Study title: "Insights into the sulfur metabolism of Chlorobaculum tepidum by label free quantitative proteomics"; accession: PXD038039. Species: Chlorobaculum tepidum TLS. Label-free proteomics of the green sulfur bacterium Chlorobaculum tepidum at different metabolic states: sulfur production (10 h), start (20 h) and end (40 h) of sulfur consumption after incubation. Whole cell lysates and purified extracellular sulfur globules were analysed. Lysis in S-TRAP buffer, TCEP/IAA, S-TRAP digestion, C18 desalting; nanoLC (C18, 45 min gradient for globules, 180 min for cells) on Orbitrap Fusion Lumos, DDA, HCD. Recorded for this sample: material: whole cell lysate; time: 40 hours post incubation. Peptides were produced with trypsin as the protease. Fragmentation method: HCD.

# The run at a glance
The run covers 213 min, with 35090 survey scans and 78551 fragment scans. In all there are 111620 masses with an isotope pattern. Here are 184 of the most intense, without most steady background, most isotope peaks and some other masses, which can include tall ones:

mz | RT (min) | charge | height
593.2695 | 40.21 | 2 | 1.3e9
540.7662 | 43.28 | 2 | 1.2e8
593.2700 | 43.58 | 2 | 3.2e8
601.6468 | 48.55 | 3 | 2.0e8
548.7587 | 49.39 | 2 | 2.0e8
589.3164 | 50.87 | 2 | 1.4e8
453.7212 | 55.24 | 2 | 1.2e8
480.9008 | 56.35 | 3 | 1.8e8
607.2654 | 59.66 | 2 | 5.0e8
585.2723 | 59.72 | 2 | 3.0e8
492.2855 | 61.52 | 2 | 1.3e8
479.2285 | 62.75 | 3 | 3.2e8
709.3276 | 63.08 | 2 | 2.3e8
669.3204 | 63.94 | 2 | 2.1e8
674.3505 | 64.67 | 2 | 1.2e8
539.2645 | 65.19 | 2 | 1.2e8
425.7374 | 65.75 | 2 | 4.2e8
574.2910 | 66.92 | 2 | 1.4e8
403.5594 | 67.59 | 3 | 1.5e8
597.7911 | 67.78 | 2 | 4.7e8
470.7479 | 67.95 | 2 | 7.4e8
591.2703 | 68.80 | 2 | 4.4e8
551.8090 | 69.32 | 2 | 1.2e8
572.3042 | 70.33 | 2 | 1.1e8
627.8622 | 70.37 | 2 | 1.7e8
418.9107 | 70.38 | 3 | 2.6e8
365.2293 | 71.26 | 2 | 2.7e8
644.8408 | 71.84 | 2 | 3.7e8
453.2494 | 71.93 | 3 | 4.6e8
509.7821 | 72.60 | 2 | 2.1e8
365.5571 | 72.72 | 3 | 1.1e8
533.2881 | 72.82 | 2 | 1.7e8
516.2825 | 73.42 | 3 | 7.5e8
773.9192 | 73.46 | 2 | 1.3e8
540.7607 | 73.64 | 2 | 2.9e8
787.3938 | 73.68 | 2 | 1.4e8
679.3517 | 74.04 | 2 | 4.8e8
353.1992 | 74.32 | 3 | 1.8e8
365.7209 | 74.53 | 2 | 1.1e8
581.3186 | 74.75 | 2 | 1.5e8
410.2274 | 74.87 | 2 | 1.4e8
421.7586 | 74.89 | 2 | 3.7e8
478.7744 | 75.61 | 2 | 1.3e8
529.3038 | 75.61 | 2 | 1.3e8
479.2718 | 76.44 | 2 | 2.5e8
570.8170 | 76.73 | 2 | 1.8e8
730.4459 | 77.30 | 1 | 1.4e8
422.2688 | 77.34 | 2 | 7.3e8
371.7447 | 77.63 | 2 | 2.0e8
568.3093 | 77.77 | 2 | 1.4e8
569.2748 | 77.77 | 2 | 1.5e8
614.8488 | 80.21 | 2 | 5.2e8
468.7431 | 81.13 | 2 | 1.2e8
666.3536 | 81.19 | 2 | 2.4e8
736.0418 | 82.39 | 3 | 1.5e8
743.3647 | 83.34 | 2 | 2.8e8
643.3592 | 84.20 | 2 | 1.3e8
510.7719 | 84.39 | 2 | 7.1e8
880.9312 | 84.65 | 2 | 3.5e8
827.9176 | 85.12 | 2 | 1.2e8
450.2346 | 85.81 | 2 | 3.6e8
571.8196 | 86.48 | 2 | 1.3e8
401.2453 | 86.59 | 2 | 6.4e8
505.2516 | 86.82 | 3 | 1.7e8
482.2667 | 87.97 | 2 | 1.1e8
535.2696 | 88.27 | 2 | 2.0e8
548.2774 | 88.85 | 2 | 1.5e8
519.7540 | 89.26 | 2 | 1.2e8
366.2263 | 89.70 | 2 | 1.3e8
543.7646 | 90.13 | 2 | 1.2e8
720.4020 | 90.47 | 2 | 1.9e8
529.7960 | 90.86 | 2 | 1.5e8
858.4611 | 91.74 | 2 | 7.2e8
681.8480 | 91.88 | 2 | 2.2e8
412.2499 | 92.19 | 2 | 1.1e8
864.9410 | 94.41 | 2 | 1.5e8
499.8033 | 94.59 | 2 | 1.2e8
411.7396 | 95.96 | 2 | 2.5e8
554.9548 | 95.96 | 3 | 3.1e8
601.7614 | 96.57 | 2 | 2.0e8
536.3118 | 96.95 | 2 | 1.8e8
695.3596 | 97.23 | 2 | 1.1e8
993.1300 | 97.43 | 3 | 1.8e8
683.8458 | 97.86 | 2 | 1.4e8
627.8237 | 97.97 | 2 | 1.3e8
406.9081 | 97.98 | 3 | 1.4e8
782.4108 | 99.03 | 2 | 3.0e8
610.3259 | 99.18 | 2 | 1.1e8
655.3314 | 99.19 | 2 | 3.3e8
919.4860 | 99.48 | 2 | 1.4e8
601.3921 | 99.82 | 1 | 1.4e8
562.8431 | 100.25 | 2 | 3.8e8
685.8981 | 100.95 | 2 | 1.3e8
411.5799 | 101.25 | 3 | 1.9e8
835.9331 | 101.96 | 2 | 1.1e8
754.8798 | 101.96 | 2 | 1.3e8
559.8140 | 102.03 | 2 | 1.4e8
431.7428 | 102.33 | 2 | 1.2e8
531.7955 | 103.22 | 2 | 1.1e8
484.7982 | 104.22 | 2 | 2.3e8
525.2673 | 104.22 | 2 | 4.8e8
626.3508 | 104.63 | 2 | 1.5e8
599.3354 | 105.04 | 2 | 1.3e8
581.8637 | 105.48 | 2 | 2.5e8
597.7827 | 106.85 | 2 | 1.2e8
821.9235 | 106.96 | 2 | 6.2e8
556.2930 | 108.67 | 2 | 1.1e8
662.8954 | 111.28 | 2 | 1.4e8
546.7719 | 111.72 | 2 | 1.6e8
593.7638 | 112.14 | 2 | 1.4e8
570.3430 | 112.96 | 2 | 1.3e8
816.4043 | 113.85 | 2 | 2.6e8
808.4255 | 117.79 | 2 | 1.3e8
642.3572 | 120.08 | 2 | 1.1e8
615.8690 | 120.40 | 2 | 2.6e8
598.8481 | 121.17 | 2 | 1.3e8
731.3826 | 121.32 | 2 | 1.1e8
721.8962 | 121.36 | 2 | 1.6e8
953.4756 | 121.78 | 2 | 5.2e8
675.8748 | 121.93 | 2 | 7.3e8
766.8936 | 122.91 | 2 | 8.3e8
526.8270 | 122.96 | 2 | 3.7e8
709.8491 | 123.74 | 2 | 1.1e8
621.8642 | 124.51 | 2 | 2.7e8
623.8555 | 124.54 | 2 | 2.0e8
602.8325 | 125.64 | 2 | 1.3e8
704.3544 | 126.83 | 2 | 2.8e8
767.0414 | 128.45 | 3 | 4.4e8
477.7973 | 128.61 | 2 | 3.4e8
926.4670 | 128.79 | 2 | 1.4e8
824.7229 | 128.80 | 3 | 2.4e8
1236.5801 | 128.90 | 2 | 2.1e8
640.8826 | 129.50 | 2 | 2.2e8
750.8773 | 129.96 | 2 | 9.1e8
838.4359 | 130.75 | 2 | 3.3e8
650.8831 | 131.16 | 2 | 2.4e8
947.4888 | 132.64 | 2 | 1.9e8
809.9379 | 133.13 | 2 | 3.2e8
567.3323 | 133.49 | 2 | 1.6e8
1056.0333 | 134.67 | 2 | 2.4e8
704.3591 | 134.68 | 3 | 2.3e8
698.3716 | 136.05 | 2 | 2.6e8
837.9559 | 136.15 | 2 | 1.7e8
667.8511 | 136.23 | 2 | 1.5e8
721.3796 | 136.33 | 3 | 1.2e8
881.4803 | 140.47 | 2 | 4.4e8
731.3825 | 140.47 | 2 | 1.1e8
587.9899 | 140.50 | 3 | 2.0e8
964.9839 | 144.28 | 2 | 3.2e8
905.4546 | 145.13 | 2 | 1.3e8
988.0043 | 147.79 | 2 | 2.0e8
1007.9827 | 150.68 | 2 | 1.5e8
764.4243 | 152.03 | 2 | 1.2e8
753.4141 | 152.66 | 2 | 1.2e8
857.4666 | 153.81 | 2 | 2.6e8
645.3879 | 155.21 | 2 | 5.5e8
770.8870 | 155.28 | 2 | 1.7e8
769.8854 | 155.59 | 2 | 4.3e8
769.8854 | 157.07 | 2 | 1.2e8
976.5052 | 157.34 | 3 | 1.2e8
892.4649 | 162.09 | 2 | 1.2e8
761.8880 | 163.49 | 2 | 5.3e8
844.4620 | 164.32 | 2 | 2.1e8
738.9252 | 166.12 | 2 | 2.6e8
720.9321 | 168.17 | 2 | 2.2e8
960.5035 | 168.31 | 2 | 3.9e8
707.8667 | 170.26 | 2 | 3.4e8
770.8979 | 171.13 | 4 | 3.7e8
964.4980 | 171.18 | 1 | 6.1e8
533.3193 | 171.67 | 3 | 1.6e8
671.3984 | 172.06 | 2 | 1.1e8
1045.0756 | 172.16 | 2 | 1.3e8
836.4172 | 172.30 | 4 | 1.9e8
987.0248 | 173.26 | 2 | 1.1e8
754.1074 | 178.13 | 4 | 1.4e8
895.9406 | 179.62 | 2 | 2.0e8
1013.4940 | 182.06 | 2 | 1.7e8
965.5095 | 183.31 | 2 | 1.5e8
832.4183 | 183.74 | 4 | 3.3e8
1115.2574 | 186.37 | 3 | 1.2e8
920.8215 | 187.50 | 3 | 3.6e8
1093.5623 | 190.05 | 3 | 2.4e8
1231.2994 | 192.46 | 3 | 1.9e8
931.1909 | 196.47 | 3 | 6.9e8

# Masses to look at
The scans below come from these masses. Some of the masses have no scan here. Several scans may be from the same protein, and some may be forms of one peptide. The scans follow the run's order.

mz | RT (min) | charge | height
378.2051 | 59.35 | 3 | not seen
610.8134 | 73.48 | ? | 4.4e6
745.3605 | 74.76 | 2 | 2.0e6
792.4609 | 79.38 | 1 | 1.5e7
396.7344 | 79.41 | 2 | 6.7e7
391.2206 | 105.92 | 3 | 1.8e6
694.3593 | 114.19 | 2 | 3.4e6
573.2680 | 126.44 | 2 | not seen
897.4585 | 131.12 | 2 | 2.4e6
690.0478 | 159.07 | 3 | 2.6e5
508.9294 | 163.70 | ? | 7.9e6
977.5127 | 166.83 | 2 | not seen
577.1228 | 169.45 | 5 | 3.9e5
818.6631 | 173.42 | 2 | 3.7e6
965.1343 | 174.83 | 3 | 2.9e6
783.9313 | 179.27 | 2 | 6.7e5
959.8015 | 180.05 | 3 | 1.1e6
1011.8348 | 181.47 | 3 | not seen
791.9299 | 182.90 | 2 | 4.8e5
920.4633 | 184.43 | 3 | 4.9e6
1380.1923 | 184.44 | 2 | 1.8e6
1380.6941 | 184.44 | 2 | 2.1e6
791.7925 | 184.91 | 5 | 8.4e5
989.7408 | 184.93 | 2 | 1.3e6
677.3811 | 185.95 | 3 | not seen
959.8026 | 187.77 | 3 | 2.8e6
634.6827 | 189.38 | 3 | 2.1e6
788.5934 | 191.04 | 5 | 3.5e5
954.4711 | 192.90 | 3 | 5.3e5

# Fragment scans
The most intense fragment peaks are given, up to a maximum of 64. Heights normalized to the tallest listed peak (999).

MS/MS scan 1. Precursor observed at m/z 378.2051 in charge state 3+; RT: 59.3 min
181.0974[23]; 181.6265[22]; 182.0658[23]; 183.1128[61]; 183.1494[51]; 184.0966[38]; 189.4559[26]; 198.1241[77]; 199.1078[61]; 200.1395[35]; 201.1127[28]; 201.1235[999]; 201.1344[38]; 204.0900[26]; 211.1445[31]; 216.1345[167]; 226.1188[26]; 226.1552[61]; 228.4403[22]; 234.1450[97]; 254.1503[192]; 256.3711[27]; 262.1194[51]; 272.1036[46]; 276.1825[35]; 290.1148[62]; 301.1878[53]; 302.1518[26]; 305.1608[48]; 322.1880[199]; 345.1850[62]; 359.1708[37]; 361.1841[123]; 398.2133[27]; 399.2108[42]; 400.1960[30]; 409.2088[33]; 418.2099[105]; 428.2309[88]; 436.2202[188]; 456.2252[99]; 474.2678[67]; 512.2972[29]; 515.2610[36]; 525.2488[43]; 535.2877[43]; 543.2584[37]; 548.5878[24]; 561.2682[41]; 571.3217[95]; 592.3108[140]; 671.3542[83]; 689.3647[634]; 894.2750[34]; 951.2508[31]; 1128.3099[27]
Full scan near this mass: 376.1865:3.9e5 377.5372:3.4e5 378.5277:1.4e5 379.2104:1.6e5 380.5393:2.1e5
Best candidate: DISKPGVW[Oxidation]SK - 90%
From: Uncharacterized protein (CT0347, Q8KFH9)
Fragment ions: 201.1235 [a2], 216.1345 [y2-H2O], 226.1552 [KP internal], 234.1450 [y2], 254.1503 [PGV internal], 262.1194 [W[Oxidation]S-CO internal], 272.1036 [W[Oxidation]S-H2O internal], 290.1148 [W[Oxidation]S internal], 302.1518 [VW[Oxidation] internal], 345.1850 [y6^2], 359.1708 [GVW[Oxidation] internal], 418.2099 [y3-H2O], 436.2202 [y3], 456.2252 [PGVW[Oxidation] internal], 535.2877 [y4], 543.2584 [PGVW[Oxidation]S internal], 592.3108 [y5], 671.3542 [y6-H2O], 689.3647 [y6]

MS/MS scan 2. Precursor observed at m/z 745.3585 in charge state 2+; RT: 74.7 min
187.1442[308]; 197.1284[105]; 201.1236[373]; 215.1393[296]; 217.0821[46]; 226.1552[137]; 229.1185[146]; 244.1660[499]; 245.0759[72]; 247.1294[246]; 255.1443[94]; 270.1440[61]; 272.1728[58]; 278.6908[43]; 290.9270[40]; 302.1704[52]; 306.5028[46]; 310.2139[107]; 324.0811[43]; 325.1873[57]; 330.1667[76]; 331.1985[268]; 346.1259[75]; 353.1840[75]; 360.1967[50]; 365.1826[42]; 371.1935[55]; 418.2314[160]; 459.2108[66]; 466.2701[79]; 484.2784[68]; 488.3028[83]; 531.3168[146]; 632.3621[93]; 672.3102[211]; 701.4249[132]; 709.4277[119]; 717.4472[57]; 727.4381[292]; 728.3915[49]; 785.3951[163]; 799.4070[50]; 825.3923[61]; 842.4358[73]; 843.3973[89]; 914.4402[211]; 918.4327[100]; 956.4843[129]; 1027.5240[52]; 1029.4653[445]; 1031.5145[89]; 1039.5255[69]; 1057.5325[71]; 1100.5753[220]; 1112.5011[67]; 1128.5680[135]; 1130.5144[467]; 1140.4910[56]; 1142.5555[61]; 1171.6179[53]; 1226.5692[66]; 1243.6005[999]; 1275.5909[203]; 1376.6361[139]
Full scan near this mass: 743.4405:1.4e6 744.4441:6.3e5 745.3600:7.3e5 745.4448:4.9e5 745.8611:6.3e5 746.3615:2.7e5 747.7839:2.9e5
Best candidate: ITDEIRNNTADLD - 99%
From: Oxidoreductase, Gfo/Idh/MocA family (CT0991, Q8KDQ4)
Fragment ions: 187.1442 [a2], 197.1284 [b2-H2O], 215.1393 [b2], 229.1185 [y2-H2O], 247.1294 [y2], 302.1704 [a3], 330.1667 [b3], 346.1259 [TDE internal], 459.2108 [b4], 728.3915 [b6], 842.4358 [b7], 918.4327 [y8], 956.4843 [b8], 1031.5145 [y9], 1039.5255 [b9-H2O], 1057.5325 [b9], 1100.5753 [a10], 1128.5680 [b10], 1142.5555 [y10-H2O], 1226.5692 [b11-NH3], 1243.6005 [b11], 1275.5909 [y11], 1376.6361 [y12]

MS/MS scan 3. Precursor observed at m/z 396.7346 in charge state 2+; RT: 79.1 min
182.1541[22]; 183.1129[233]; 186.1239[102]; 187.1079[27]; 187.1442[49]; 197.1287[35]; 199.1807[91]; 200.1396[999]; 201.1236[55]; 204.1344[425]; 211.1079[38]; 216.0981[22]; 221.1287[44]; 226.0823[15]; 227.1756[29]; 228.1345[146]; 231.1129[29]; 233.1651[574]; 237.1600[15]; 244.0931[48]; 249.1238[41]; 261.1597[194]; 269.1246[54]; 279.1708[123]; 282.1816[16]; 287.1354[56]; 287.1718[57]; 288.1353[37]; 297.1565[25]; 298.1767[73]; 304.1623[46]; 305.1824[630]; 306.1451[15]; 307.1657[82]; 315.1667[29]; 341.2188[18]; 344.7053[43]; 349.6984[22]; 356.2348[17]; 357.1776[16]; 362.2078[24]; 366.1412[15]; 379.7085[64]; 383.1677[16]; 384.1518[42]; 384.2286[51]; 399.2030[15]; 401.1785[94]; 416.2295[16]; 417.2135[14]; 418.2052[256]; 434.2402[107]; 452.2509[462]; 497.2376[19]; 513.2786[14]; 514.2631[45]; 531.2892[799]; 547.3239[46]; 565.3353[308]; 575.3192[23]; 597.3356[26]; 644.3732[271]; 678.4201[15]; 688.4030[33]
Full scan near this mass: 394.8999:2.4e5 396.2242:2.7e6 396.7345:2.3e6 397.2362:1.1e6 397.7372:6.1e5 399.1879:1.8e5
Best candidate: NIIFTGK - 99%
From: arsenite-transporting ATPase (CT0980, Q8KDR5)
Fragment ions: 186.1239 [y2-H2O], 187.1079 [y2-NH3], 199.1807 [II-CO internal], 200.1396 [a2], 204.1344 [y2], 211.1079 [b2-NH3], 221.1287 [FT-CO internal], 227.1756 [II internal], 228.1345 [b2], 231.1129 [FT-H2O internal], 233.1651 [IF-CO internal], 249.1238 [FT internal], 261.1597 [IF internal], 287.1718 [y3-H2O], 288.1353 [FTG-H2O internal], 305.1824 [y3], 306.1451 [FTG internal], 341.2188 [b3], 362.2078 [IFT internal], 434.2402 [y4-H2O], 452.2509 [y4], 547.3239 [y5-H2O], 565.3353 [y5], 678.4201 [y6]

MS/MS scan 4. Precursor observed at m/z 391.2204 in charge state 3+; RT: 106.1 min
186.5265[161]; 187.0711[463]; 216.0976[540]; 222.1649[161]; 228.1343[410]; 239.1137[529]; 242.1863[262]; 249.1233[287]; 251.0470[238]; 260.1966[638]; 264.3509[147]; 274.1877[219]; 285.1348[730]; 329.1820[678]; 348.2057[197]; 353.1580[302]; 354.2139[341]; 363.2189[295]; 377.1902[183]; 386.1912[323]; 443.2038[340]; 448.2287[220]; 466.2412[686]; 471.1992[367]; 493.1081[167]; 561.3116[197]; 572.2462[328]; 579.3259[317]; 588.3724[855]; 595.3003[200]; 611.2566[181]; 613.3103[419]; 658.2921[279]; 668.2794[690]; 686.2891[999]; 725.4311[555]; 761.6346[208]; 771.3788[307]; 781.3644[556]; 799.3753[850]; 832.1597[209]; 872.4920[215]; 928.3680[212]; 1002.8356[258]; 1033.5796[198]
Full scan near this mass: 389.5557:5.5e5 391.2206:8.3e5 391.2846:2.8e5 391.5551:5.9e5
Best candidate: LGEFHTNLLK - 99%
From: Oxidoreductase, Gfo/Idh/MocA family (CT0991, Q8KDQ4)
Fragment ions: 242.1863 [y2-H2O], 260.1966 [y2], 329.1820 [TNL internal], 353.1580 [HTN internal], 354.2139 [y6-H2O^2], 363.2189 [y6^2], 466.2412 [HTNL internal], 471.1992 [GEFH internal], 588.3724 [y5], 725.4311 [y6], 771.3788 [a7], 781.3644 [b7-H2O], 799.3753 [b7], 872.4920 [y7]

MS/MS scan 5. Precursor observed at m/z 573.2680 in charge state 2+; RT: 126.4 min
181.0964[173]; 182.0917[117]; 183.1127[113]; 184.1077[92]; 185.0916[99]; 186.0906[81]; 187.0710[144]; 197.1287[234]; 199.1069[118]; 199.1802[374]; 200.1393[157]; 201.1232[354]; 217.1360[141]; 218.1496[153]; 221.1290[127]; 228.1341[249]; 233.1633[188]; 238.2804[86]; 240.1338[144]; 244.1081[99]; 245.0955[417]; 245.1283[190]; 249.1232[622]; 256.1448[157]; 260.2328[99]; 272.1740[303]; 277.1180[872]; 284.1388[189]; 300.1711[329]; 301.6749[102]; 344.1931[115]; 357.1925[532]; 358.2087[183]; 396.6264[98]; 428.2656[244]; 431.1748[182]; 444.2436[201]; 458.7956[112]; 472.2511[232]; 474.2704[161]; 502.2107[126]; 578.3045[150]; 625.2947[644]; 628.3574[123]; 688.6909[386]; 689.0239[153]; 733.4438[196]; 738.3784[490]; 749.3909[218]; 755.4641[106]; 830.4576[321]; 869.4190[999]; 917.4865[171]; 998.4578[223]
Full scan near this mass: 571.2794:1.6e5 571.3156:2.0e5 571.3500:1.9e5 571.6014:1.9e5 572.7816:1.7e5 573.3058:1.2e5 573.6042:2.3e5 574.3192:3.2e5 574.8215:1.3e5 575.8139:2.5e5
Best candidate: FEMLSFTDR - 99%
From: Uncharacterized protein (CT0347, Q8KFH9)
Fragment ions: 249.1232 [a2], 277.1180 [b2], 625.2947 [y5], 738.3784 [y6], 869.4190 [y7], 998.4578 [y8]

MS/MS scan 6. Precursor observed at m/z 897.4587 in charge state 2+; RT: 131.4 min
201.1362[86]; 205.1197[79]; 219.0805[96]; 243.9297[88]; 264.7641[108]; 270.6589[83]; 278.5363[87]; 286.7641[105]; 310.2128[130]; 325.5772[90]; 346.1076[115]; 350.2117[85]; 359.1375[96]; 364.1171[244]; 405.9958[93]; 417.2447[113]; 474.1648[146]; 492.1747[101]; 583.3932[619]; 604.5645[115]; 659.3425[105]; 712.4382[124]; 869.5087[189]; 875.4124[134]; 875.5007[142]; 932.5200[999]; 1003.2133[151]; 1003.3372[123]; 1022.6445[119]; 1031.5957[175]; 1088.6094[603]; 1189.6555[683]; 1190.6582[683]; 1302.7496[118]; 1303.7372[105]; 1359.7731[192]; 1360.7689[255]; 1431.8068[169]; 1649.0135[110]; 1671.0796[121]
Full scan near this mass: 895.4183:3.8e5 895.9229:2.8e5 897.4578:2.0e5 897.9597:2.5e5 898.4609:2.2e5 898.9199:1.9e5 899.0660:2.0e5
Best candidate: DTM[Oxidation]AGLTGVGYEPLVVR - 99%
From: Uncharacterized protein (CT0347, Q8KFH9)
Fragment ions: 219.0805 [M[Oxidation]A internal], 310.2128 [PLV internal], 346.1076 [b3-H2O], 364.1171 [b3], 474.1648 [b5-H2O], 492.1747 [b5], 583.3932 [y5], 712.4382 [y6], 875.5007 [y7], 932.5200 [y8], 1031.5957 [y9], 1088.6094 [y10], 1189.6555 [y11], 1190.6582 [y11 iso1], 1302.7496 [y12], 1359.7731 [y13], 1360.7689 [y13 iso1]

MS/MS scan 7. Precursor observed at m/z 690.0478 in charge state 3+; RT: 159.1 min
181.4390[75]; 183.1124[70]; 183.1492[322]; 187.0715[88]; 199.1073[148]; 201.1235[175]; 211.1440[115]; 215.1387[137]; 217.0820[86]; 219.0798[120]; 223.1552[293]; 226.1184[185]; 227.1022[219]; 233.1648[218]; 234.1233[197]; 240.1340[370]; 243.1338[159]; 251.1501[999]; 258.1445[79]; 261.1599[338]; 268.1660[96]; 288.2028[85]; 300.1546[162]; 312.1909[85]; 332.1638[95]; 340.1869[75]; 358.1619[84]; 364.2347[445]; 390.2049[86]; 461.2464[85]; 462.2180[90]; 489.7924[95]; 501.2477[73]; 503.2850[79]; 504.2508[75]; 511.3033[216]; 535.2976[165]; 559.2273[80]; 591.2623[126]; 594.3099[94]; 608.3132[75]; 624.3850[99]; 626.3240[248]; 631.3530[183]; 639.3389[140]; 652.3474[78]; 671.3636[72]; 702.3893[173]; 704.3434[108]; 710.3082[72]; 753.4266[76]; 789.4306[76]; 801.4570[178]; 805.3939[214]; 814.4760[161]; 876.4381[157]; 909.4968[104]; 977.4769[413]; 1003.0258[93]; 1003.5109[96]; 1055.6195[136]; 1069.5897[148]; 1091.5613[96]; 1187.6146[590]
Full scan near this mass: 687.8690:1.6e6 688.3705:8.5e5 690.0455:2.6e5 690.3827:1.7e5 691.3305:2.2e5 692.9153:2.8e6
Best candidate: LHLFIEKPITATLEEADK - 99%
From: Oxidoreductase, Gfo/Idh/MocA family (CT0991, Q8KDQ4)
Fragment ions: 223.1552 [a2], 251.1501 [b2], 312.1909 [PIT internal], 364.2347 [b3], 390.2049 [FIE internal], 462.2180 [y4], 489.7924 [b8^2], 503.2850 [LFIE internal], 511.3033 [b4], 591.2623 [y5], 594.3099 [y11^2], 624.3850 [b5], 704.3434 [y6], 753.4266 [b6], 805.3939 [y7], 876.4381 [y8], 909.4968 [y16^2], 977.4769 [y9], 1187.6146 [y11]

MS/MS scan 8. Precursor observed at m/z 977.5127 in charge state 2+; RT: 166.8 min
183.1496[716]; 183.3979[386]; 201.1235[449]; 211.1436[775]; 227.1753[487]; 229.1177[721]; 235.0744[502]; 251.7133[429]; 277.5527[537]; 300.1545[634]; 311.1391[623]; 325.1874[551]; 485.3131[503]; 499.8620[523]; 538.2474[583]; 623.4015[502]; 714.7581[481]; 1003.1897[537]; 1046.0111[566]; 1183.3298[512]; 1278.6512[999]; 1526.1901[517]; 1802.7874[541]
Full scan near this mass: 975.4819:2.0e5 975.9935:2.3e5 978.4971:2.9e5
Best candidate: no confident match

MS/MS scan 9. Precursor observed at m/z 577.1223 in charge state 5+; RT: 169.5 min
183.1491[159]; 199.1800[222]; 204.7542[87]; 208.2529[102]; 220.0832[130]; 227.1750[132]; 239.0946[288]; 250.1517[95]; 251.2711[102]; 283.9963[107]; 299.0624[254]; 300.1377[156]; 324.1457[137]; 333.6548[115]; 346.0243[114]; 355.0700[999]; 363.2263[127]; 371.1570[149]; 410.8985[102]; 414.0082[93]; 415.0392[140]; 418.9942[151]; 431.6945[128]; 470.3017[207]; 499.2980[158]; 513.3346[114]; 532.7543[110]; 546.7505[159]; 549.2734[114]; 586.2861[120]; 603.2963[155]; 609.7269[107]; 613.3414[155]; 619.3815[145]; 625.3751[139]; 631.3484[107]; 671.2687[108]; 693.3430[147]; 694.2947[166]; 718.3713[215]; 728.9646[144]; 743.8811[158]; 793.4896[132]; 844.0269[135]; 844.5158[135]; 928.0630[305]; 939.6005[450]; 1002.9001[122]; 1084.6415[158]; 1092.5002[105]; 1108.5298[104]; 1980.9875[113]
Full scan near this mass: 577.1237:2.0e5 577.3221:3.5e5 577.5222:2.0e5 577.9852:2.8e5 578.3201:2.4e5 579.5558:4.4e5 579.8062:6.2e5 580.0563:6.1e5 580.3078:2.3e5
Best candidate: AVYPGTDWHPAMVLIYKPLKGNAVIK - 60% or none of these - 40%
From: Uncharacterized protein (CT0347, Q8KFH9), if the peptide is right
Fragment ions: 470.3017 [y9^2], 718.3713 [b19^3], 728.9646 [y13^2], 844.0269 [y15^2], 928.0630 [y17^2], 939.6005 [y9]

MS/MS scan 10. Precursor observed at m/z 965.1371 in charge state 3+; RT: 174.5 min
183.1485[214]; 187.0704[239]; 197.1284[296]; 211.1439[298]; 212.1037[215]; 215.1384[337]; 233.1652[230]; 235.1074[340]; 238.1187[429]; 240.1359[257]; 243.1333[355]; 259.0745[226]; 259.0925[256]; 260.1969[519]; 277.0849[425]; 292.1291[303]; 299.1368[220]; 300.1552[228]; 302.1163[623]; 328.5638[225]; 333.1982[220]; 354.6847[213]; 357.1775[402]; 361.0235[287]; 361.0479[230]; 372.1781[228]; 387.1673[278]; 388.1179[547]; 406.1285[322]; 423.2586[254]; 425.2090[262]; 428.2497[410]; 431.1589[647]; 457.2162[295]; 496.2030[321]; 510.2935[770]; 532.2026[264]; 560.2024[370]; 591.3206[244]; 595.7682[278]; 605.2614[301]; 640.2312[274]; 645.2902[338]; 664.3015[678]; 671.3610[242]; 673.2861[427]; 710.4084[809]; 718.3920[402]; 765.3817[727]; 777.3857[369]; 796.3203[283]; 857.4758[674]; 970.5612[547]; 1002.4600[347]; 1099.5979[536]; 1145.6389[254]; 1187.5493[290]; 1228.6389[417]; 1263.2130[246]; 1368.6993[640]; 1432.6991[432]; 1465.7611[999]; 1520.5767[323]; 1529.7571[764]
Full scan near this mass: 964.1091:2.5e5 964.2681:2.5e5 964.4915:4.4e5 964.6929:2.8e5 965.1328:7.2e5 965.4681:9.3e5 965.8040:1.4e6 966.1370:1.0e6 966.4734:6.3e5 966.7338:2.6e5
Best candidate: GIEGVYAEEM[Oxidation]GVLPGM[Oxidation]EELFSLSYIK - 90%
From: arsenite-transporting ATPase (CT0980, Q8KDR5)
Fragment ions: 260.1969 [y2], 300.1552 [b3], 302.1163 [PGM[Oxidation] internal], 357.1775 [b4], 372.1781 [EEL internal], 388.1179 [EEM[Oxidation]-H2O internal], 406.1285 [EEM[Oxidation] internal], 423.2586 [y3], 431.1589 [PGM[Oxidation]E internal], 510.2935 [y4], 560.2024 [PGM[Oxidation]EE internal], 673.2861 [PGM[Oxidation]EEL internal], 710.4084 [y6], 765.3817 [y13^2], 857.4758 [y7], 970.5612 [y8], 1099.5979 [y9], 1228.6389 [y10], 1368.6993 [y12-CH4SO], 1432.6991 [y12], 1465.7611 [y13-CH4SO], 1529.7571 [y13]

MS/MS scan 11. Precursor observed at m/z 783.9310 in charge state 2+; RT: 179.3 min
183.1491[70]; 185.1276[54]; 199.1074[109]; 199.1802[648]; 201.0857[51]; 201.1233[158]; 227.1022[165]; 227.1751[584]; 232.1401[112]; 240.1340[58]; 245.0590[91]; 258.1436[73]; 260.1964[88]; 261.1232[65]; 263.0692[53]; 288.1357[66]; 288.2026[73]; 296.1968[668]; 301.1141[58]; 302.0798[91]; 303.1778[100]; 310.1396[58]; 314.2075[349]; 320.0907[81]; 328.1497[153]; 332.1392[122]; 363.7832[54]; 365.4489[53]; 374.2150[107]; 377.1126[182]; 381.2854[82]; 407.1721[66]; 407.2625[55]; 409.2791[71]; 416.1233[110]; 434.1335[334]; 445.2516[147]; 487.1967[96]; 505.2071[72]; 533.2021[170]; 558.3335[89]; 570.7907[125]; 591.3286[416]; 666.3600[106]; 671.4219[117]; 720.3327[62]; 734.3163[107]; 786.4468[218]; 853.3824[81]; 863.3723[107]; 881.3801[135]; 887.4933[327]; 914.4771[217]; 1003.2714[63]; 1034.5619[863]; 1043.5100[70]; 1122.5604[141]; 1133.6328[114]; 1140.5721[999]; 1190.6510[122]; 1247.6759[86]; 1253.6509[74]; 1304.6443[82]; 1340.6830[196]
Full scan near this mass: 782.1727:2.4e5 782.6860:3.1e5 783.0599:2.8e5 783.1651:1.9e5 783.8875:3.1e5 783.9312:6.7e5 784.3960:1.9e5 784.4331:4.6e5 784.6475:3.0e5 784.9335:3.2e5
Best candidate: LLSLPETFGW[Oxidation]FIK - 75% or none of these - 25%
From: arsenite-transporting ATPase (CT0980, Q8KDR5), if the peptide is right
Fragment ions: 199.1074 [PE-CO internal], 199.1802 [a2], 201.1233 [LS internal], 227.1022 [PE internal], 227.1751 [b2], 260.1964 [y2], 296.1968 [b3-H2O], 310.1396 [PET-H2O internal], 314.2075 [b3], 328.1497 [PET internal], 407.1721 [FGW[Oxidation] internal], 407.2625 [y3], 409.2791 [b4-H2O], 570.7907 [y9^2], 591.3286 [y4-H2O], 666.3600 [y5], 734.3163 [PETFGW[Oxidation] internal], 914.4771 [y7], 1043.5100 [y8], 1122.5604 [y9-H2O], 1140.5721 [y9], 1253.6509 [y10], 1340.6830 [y11]

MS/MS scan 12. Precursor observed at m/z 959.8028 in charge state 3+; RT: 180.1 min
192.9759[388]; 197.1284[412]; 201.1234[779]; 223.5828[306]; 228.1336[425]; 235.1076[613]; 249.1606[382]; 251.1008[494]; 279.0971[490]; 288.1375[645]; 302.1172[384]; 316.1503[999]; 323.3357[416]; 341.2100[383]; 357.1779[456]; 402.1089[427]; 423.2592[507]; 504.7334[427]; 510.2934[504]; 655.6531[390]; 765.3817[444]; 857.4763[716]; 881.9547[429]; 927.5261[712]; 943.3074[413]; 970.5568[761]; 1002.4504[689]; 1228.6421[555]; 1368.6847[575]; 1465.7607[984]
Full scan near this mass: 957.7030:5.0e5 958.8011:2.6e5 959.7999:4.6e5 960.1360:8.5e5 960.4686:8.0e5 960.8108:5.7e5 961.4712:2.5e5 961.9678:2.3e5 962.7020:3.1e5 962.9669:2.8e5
Relative to scan 10, the neutral mass is about 16.00 Da lighter. Recurring here: scan 10's b4, y3, y4, y7, y8, y10 and y13^2.
Best candidate: GIEGVYAEEMGVLPGM[Oxidation]EELFSLSYIK - 85% or none of these - 15%
From: arsenite-transporting ATPase (CT0980, Q8KDR5)
Fragment ions: 288.1375 [MGV internal], 302.1172 [PGM[Oxidation] internal], 357.1779 [b4], 423.2592 [y3], 510.2934 [y4], 765.3817 [y13^2], 857.4763 [y7], 970.5568 [y8], 1228.6421 [y10], 1465.7607 [y13-CH4SO]

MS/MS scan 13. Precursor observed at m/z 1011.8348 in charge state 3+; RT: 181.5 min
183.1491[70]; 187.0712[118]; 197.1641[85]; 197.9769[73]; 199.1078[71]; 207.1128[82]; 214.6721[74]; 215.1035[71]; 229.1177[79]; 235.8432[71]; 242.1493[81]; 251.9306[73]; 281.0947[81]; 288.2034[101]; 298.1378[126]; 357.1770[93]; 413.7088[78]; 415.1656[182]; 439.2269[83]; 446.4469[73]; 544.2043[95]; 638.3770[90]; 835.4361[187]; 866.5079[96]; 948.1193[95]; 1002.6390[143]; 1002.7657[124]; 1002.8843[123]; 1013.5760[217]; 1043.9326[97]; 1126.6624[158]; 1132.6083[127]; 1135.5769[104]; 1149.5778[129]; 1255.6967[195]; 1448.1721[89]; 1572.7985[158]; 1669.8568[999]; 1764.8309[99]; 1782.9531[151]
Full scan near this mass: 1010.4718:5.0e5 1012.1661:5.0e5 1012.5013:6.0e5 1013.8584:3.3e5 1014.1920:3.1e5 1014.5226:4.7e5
Against scan 10, the neutral mass is about 140.09 Da heavier. Recurring here: that scan's b4. Shifted by that mass, divided by the ion's charge: scan 10's y12 to 1572.7985 (y13 here), y13 to 1669.8568 (y14 here), y13^2 to 835.4361 (y14^2 here).
Best candidate: GIEGVYAEEM[Oxidation]GVLPGMEELFSLSYIKR - 90%
From: arsenite-transporting ATPase (CT0980, Q8KDR5)
Fragment ions: 187.0712 [EG internal], 357.1770 [b4], 415.1656 [PGME internal], 544.2043 [PGMEE internal], 835.4361 [y14^2], 866.5079 [y7], 1013.5760 [y8], 1126.6624 [y9], 1255.6967 [y10], 1572.7985 [y13], 1669.8568 [y14], 1782.9531 [y15]

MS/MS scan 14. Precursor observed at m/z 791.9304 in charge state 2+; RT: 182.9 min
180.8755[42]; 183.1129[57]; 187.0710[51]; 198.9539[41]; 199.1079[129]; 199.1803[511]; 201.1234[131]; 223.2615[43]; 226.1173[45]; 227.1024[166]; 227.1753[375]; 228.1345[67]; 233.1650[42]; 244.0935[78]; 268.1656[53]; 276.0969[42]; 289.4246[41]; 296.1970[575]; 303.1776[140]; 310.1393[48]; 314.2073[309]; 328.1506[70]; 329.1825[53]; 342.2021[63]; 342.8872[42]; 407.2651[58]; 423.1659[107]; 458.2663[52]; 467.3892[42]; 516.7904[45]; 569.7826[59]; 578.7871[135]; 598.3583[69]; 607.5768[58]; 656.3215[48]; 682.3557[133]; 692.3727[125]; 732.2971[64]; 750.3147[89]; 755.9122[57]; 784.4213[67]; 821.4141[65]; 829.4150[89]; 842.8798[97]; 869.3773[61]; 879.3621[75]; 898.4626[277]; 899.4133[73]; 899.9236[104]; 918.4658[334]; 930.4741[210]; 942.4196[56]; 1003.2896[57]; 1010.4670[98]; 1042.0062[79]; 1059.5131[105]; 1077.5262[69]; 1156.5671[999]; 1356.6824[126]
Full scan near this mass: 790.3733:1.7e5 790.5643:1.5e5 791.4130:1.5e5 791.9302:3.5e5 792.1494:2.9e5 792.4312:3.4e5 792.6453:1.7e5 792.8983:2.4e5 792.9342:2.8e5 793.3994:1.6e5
Best candidate: LLSLPETFGW[Dioxidation]FIK - 90%
From: arsenite-transporting ATPase (CT0980, Q8KDR5)
Fragment ions: 183.1129 [LS-H2O internal], 199.1079 [PE-CO internal], 199.1803 [a2], 201.1234 [LS internal], 227.1024 [PE internal], 227.1753 [b2], 276.0969 [GW[Dioxidation] internal], 296.1970 [b3-H2O], 310.1393 [PET-H2O internal], 314.2073 [b3], 328.1506 [PET internal], 407.2651 [y3], 423.1659 [FGW[Dioxidation] internal], 569.7826 [y9-H2O^2], 578.7871 [y9^2], 682.3557 [y5], 930.4741 [y7], 1059.5131 [y8], 1156.5671 [y9], 1356.6824 [y11]

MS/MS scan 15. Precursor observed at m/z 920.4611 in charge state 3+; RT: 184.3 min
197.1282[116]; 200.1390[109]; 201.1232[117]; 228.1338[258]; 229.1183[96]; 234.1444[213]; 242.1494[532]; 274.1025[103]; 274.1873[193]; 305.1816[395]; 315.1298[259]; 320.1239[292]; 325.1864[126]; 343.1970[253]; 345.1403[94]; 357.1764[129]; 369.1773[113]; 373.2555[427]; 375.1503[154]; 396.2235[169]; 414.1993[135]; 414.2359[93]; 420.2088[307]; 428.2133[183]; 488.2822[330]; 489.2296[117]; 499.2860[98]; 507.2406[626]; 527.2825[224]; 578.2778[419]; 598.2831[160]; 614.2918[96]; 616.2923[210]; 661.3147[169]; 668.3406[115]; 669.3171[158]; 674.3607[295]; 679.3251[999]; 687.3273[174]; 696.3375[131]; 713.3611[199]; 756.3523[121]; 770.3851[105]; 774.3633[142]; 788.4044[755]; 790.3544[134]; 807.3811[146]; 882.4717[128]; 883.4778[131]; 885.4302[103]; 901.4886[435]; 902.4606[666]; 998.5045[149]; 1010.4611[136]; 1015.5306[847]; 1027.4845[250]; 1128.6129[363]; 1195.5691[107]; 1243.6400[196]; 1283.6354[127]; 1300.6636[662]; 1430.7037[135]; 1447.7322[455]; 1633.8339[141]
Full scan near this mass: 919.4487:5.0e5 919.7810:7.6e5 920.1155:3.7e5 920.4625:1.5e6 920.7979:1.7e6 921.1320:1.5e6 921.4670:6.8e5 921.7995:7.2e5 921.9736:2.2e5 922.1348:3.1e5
Best candidate: VAENLWGQEVSVFGDLNLNWDVVR - 99%
From: arsenite-transporting ATPase (CT0980, Q8KDR5)
Fragment ions: 200.1390 [NL-CO internal], 201.1232 [EV-CO internal], 228.1338 [NL internal], 229.1183 [EV internal], 274.1873 [y2], 315.1298 [AEN internal], 320.1239 [FGD internal], 357.1764 [ENL internal], 373.2555 [y3], 414.1993 [b4], 428.2133 [AENL internal], 488.2822 [y4], 499.2860 [a5], 527.2825 [b5], 674.3607 [y5], 696.3375 [b6-NH3], 713.3611 [b6], 770.3851 [b7], 788.4044 [y6], 883.4778 [y7-H2O], 901.4886 [y7], 998.5045 [y8-NH3], 1010.4611 [b9-NH3], 1015.5306 [y8], 1027.4845 [b9], 1128.6129 [y9], 1195.5691 [b11-H2O], 1243.6400 [y10], 1283.6354 [y11-NH3], 1300.6636 [y11], 1430.7037 [y12-NH3], 1447.7322 [y12], 1633.8339 [y14]

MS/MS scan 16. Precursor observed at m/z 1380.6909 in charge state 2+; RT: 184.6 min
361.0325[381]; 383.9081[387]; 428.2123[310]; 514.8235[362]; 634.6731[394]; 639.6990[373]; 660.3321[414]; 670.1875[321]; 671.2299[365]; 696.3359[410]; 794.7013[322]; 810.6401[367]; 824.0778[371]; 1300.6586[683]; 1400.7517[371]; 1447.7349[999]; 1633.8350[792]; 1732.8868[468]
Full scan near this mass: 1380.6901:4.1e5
Best candidate: VAENLWGQEVSVFGDLNLNWDVVR as its M+1 isotope - 55% or none of these - 45%
From: arsenite-transporting ATPase (CT0980, Q8KDR5), if the peptide is right
Fragment ions: 428.2123 [AENL internal], 696.3359 [b6-NH3], 1300.6586 [y11], 1447.7349 [y12], 1633.8350 [y14], 1732.8868 [y15]

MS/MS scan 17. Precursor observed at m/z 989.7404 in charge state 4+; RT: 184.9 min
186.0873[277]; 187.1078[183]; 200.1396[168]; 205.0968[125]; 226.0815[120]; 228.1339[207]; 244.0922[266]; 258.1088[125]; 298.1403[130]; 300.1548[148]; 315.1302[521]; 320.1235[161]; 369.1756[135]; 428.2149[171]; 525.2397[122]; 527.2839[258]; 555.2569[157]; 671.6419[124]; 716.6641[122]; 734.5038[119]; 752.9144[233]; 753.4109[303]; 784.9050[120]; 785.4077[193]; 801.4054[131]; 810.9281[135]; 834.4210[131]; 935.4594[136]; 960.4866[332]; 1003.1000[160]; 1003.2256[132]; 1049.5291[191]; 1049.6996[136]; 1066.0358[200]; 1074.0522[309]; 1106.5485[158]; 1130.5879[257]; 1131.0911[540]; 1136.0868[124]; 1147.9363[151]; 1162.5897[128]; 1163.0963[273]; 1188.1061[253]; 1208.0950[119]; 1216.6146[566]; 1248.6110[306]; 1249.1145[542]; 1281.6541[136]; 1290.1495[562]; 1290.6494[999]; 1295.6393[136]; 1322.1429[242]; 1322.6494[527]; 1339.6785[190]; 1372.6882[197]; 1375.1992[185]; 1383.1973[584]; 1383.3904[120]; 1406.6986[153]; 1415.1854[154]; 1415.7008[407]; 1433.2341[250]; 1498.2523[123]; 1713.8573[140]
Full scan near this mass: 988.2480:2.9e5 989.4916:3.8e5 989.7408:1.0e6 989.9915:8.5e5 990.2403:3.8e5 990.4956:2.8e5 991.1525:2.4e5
Best candidate: VAENLWGQEVSVFGDLNLNWDVVREHFAHLM[Oxidation]ASR as its M+1 isotope - 70% or VAENLWGQEVSVFGDLNLNW[Oxidation]DVVREHFAHLMASR as its M+1 isotope - 15% or none of these - 15%
From: arsenite-transporting ATPase (CT0980, Q8KDR5)
Fragment ions (best match): 300.1548 [b3], 527.2839 [b5], 784.9050 [y13^2], 785.4077 [y13^2 iso1], 801.4054 [y7], 935.4594 [y15^2], 1130.5879 [y19-CH4SO^2], 1131.0911 [y19-CH4SO^2 iso1], 1162.5897 [y19^2], 1163.0963 [y19^2 iso1], 1216.6146 [y21-CH4SO^2], 1248.6110 [y21^2], 1249.1145 [y21^2 iso1], 1290.1495 [y22-CH4SO^2], 1290.6494 [y22-CH4SO^2 iso1], 1295.6393 [b12-NH3], 1322.1429 [y22^2], 1322.6494 [y22^2 iso1], 1383.1973 [y24-CH4SO^2], 1406.6986 [y24-NH3^2], 1415.1854 [y24^2]

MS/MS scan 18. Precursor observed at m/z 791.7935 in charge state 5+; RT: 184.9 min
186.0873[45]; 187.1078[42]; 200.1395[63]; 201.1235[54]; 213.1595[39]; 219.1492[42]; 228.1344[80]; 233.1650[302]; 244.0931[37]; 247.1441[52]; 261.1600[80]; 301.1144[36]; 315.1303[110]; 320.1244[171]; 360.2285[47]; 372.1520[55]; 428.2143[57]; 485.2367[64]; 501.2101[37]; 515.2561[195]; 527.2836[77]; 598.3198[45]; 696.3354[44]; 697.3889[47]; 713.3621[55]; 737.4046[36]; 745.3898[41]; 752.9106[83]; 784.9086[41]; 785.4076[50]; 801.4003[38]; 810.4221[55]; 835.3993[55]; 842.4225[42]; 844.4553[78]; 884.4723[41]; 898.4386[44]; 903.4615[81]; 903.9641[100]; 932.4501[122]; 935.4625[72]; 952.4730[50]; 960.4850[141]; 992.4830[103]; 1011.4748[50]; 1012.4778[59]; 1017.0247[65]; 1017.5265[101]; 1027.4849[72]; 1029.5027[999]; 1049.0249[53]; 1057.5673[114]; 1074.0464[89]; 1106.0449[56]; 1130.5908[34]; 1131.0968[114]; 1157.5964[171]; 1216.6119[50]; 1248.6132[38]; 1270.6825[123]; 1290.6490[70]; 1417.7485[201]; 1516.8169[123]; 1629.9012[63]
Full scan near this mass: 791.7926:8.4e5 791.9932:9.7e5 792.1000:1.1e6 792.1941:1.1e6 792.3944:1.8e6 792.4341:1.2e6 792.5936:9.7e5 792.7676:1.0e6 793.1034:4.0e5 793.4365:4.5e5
Against scan 15, the neutral mass is about 1195.57 Da heavier. Recurring here: that scan's b5, b6 and b9.
Best candidate: VAENLWGQEVSVFGDLNLNWDVVREHFAHLM[Oxidation]ASR - 90%
From: arsenite-transporting ATPase (CT0980, Q8KDR5)
Fragment ions: 527.2836 [b5], 696.3354 [b6-NH3], 713.3621 [b6], 737.4046 [y7-CH4SO], 752.9106 [y13-CH4SO^2], 784.9086 [y13^2], 785.4076 [y13^2 iso1], 801.4003 [y7], 810.4221 [y14-CH4SO^2], 842.4225 [y14^2], 884.4723 [y8-CH4SO], 898.4386 [b8], 903.4615 [y15-CH4SO^2], 903.9641 [y15-CH4SO^2 iso1], 935.4625 [y15^2], 960.4850 [y16-CH4SO^2], 992.4830 [y16^2], 1017.0247 [y17-CH4SO^2], 1017.5265 [y17-CH4SO^2 iso1], 1027.4849 [b9], 1049.0249 [y17^2], 1074.0464 [y18-CH4SO^2], 1106.0449 [y18^2], 1216.6119 [y21-CH4SO^2], 1248.6132 [y21^2]
Apparently also in the isolation window: IFGDQALLVFLKPPSMEELAR [z=3] - 261.1600 [b2], 745.3898 [b7], 835.3993 [y7], 932.4501 [y8], 1029.5027 [y9], 1157.5964 [y10], 1270.6825 [y11], 1417.7485 [y12], 1516.8169 [y13], 1629.9012 [y14]

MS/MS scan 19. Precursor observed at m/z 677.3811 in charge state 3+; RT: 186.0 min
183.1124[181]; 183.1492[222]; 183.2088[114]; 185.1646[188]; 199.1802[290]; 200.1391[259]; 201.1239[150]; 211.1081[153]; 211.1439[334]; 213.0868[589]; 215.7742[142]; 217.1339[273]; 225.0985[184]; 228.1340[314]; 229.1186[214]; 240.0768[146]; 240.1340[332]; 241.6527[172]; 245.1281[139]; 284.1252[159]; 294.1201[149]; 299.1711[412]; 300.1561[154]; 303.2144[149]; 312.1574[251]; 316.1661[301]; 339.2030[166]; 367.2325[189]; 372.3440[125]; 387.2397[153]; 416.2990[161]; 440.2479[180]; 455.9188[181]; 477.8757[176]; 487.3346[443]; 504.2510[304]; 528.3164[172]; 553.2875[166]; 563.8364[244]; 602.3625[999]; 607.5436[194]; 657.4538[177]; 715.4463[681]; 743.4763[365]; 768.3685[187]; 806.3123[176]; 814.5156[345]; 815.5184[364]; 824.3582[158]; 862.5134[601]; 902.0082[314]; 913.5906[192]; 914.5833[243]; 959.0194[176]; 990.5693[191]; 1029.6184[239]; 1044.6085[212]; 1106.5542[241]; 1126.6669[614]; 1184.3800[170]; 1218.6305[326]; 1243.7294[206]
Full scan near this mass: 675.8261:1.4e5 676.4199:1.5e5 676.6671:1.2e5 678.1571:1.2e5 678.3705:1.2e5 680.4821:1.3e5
Best candidate: INALKEELEQFIDAIRK - 99%
From: Oxidoreductase, Gfo/Idh/MocA family (CT0991, Q8KDQ4)
Fragment ions: 200.1391 [a2], 211.1081 [b2-NH3], 228.1340 [b2], 299.1711 [b3], 300.1561 [IDA internal], 303.2144 [y2], 416.2990 [y3], 487.3346 [y4], 602.3625 [y5], 715.4463 [y6], 862.5134 [y7], 902.0082 [y15^2], 959.0194 [y16^2], 990.5693 [y8]

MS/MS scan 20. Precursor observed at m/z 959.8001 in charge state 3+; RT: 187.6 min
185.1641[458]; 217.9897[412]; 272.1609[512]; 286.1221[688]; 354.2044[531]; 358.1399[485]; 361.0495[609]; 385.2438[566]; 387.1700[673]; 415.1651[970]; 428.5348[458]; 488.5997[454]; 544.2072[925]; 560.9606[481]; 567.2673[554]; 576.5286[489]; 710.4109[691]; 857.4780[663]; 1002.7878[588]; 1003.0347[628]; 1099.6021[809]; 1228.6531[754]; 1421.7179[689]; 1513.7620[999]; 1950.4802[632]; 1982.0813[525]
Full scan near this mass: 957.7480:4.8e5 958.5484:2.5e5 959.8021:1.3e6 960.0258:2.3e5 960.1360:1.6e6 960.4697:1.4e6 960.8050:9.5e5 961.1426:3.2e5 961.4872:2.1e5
Compared with scan 10, the neutral mass is about 16.01 Da lighter. Shared peaks include that scan's y6, y7, y9 and y10. Moved by the same mass: that scan's y13 to 1513.7620.
Best candidate: GIEGVYAEEM[Oxidation]GVLPGMEELFSLSYIK - 60% or none of these - 40%
From: arsenite-transporting ATPase (CT0980, Q8KDR5), if the peptide is right
Fragment ions: 272.1609 [a3], 286.1221 [PGM internal], 415.1651 [PGME internal], 544.2072 [PGMEE internal], 710.4109 [y6], 857.4780 [y7], 1099.6021 [y9], 1228.6531 [y10], 1513.7620 [y13]

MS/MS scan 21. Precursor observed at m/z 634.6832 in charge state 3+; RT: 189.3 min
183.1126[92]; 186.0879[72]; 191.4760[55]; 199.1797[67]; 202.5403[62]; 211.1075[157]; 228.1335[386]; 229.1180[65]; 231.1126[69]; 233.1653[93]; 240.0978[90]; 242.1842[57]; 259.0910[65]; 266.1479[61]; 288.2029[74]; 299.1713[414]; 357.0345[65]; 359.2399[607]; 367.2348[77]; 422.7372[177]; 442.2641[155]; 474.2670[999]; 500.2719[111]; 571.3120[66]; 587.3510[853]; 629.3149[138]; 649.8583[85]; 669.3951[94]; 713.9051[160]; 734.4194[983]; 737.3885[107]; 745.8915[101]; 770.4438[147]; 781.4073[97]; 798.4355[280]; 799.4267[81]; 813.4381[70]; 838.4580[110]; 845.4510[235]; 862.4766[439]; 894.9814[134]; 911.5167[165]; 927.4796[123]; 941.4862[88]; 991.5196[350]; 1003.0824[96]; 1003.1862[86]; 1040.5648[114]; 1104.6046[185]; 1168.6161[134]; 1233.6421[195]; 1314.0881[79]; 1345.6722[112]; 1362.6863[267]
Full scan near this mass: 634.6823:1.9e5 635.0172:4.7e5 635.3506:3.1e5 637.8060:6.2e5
Compared with scan 19, this peptide measures about 128.09 Da lighter. Shared peaks include scan 19's b2 and b3. Moved by the same mass: scan 19's y3 to 288.2029 (y2 here), y4 to 359.2399 (y3 here), y5 to 474.2670 (y4 here), y6 to 587.3510 (y5 here), y7 to 734.4194 (y6 here).
Best candidate: INALKEELEQFIDAIR - 99%
From: Oxidoreductase, Gfo/Idh/MocA family (CT0991, Q8KDQ4)
Fragment ions: 186.0879 [NA internal], 211.1075 [b2-NH3], 228.1335 [b2], 229.1180 [ID internal], 242.1842 [LK internal], 259.0910 [EE internal], 288.2029 [y2], 299.1713 [b3], 359.2399 [y3], 422.7372 [y7-H2O^2], 442.2641 [ALKE internal], 474.2670 [y4], 500.2719 [LKEE internal], 587.3510 [y5], 669.3951 [b6], 734.4194 [y6], 737.3885 [y12-NH3^2], 745.8915 [y12^2], 770.4438 [a7], 781.4073 [b7-NH3], 798.4355 [b7], 845.4510 [y7-NH3], 862.4766 [y7], 894.9814 [y15^2], 911.5167 [b8], 991.5196 [y8], 1040.5648 [b9], 1104.6046 [y9], 1168.6161 [b10], 1233.6421 [y10], 1345.6722 [y11-NH3], 1362.6863 [y11]

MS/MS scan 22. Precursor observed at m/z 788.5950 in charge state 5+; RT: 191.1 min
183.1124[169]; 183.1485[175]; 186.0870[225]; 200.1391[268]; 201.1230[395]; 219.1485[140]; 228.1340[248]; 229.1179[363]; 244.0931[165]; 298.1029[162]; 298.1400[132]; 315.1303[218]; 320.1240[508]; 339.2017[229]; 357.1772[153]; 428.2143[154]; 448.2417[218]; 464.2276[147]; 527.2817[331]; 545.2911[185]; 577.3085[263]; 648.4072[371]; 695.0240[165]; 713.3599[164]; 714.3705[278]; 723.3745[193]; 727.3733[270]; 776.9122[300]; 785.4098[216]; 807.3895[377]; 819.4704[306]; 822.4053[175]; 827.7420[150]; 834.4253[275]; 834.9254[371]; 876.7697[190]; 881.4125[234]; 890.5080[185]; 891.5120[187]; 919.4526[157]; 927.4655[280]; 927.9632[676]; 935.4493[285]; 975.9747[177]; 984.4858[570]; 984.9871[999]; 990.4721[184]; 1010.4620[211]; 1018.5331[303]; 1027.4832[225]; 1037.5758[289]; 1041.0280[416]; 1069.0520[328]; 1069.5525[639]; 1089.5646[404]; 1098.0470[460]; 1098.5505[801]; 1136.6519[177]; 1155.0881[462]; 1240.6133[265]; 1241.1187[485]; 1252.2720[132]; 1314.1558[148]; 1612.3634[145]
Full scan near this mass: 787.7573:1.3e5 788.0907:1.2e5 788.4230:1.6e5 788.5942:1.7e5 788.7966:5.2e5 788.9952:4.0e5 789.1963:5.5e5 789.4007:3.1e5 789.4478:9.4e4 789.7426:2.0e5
Relative to scan 18, the neutral mass is about 15.99 Da lighter. The peaks in common include scan 18's b5, b6 and b9. Shifted by that mass, divided by the ion's charge: that scan's y7 to 785.4098, y13^2 to 776.9122, y14^2 to 834.4253, y15^2 to 927.4655, y16^2 to 984.4858.
Best candidate: VAENLWGQEVSVFGDLNLNWDVVREHFAHLMASR - 98%
From: arsenite-transporting ATPase (CT0980, Q8KDR5)
Fragment ions: 315.1303 [AEN internal], 320.1240 [FGD internal], 357.1772 [ENL internal], 428.2143 [AENL internal], 464.2276 [y4], 527.2817 [b5], 577.3085 [y5], 713.3599 [b6], 714.3705 [y6], 727.3733 [y12^2], 776.9122 [y13^2], 785.4098 [y7], 834.4253 [y14^2], 834.9254 [y14^2 iso1], 881.4125 [b8-NH3], 927.4655 [y15^2], 975.9747 [y16-NH3^2], 984.4858 [y16^2], 984.9871 [y16^2 iso1], 1010.4620 [b9-NH3], 1027.4832 [b9], 1041.0280 [y17^2], 1098.0470 [y18^2], 1098.5505 [y18^2 iso1], 1240.6133 [y21^2], 1241.1187 [y21^2 iso1], 1314.1558 [y22^2]

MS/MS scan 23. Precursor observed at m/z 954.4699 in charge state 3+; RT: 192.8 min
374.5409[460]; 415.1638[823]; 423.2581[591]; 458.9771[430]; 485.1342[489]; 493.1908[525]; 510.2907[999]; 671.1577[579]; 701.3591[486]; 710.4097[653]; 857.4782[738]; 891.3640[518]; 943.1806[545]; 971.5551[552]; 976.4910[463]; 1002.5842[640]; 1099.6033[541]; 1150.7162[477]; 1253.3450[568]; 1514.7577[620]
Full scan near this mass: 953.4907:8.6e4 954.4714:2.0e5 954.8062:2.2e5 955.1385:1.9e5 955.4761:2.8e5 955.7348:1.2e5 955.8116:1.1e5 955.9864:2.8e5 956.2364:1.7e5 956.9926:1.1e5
Compared with scan 12, the neutral mass is about 16.00 Da lighter. Recurring here: scan 12's y3, y4 and y7.
Best candidate: GIEGVYAEEMGVLPGMEELFSLSYIK - 60% or none of these - 40%
From: arsenite-transporting ATPase (CT0980, Q8KDR5), if the peptide is right
Fragment ions: 415.1638 [PGME internal], 423.2581 [y3], 493.1908 [YAEE internal], 510.2907 [y4], 710.4097 [y6], 857.4782 [y7], 1099.6033 [y9]

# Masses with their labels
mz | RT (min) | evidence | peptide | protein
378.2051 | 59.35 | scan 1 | DISKPGVW[Oxidation]SK | Uncharacterized protein (Q8KFH9)
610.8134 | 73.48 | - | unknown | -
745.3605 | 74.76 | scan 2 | ITDEIRNNTADLD | Oxidoreductase, Gfo/Idh/MocA family (Q8KDQ4)
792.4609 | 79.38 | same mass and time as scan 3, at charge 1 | NIIFTGK | arsenite-transporting ATPase (Q8KDR5)
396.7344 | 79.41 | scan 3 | NIIFTGK | arsenite-transporting ATPase (Q8KDR5)
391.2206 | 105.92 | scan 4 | LGEFHTNLLK | Oxidoreductase, Gfo/Idh/MocA family (Q8KDQ4)
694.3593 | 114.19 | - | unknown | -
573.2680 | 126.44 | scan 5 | FEMLSFTDR | Uncharacterized protein (Q8KFH9)
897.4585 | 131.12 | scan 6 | DTM[Oxidation]AGLTGVGYEPLVVR | Uncharacterized protein (Q8KFH9)
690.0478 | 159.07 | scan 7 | LHLFIEKPITATLEEADK | Oxidoreductase, Gfo/Idh/MocA family (Q8KDQ4)
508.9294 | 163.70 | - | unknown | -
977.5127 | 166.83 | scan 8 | unknown | -
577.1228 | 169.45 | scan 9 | AVYPGTDWHPAMVLIYKPLKGNAVIK (uncertain) | Uncharacterized protein (Q8KFH9), if the peptide is right
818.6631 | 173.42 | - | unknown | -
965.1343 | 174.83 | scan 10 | GIEGVYAEEM[Oxidation]GVLPGM[Oxidation]EELFSLSYIK | arsenite-transporting ATPase (Q8KDR5)
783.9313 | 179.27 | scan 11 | LLSLPETFGW[Oxidation]FIK (uncertain) | arsenite-transporting ATPase (Q8KDR5), if the peptide is right
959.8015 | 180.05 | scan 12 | GIEGVYAEEMGVLPGM[Oxidation]EELFSLSYIK | arsenite-transporting ATPase (Q8KDR5)
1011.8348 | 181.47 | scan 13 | GIEGVYAEEM[Oxidation]GVLPGMEELFSLSYIKR | arsenite-transporting ATPase (Q8KDR5)
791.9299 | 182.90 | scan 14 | LLSLPETFGW[Dioxidation]FIK | arsenite-transporting ATPase (Q8KDR5)
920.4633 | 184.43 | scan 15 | VAENLWGQEVSVFGDLNLNWDVVR | arsenite-transporting ATPase (Q8KDR5)
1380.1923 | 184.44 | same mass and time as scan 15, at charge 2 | VAENLWGQEVSVFGDLNLNWDVVR | arsenite-transporting ATPase (Q8KDR5)
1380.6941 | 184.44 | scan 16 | VAENLWGQEVSVFGDLNLNWDVVR as its M+1 isotope (uncertain) | arsenite-transporting ATPase (Q8KDR5), if the peptide is right
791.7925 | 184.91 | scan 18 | VAENLWGQEVSVFGDLNLNWDVVREHFAHLM[Oxidation]ASR | arsenite-transporting ATPase (Q8KDR5)
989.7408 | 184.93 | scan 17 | VAENLWGQEVSVFGDLNLNWDVVREHFAHLM[Oxidation]ASR as its M+1 isotope (site uncertain) | arsenite-transporting ATPase (Q8KDR5)
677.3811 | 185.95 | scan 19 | INALKEELEQFIDAIRK | Oxidoreductase, Gfo/Idh/MocA family (Q8KDQ4)
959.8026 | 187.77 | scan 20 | GIEGVYAEEM[Oxidation]GVLPGMEELFSLSYIK (uncertain) | arsenite-transporting ATPase (Q8KDR5), if the peptide is right
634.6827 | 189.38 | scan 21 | INALKEELEQFIDAIR | Oxidoreductase, Gfo/Idh/MocA family (Q8KDQ4)
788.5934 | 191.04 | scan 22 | VAENLWGQEVSVFGDLNLNWDVVREHFAHLMASR | arsenite-transporting ATPase (Q8KDR5)
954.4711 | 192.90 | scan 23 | GIEGVYAEEMGVLPGMEELFSLSYIK (uncertain) | arsenite-transporting ATPase (Q8KDR5), if the peptide is right

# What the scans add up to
- Scans 1, 5 and 6: 3 peptides of Uncharacterized protein (CT0347, Q8KFH9). These scans cover residues 92-110 and 115-131 of its 181 residues. Scan 9 may belong here too.
- Scans 2, 4, 7, 19 and 21: 5 peptides of Oxidoreductase, Gfo/Idh/MocA family (CT0991, Q8KDQ4). These scans cover residues 11-20, 88-105, 295-311 and 332-344 of its 344 residues.
- Scans 3, 10, 12, 13, 14, 15, 17, 18 and 22: 6 peptides of arsenite-transporting ATPase (CT0980, Q8KDR5). These scans cover residues 3-9, 58-118 and 142-154 of its 395 residues. Scans 11, 16, 20 and 23 may belong here too.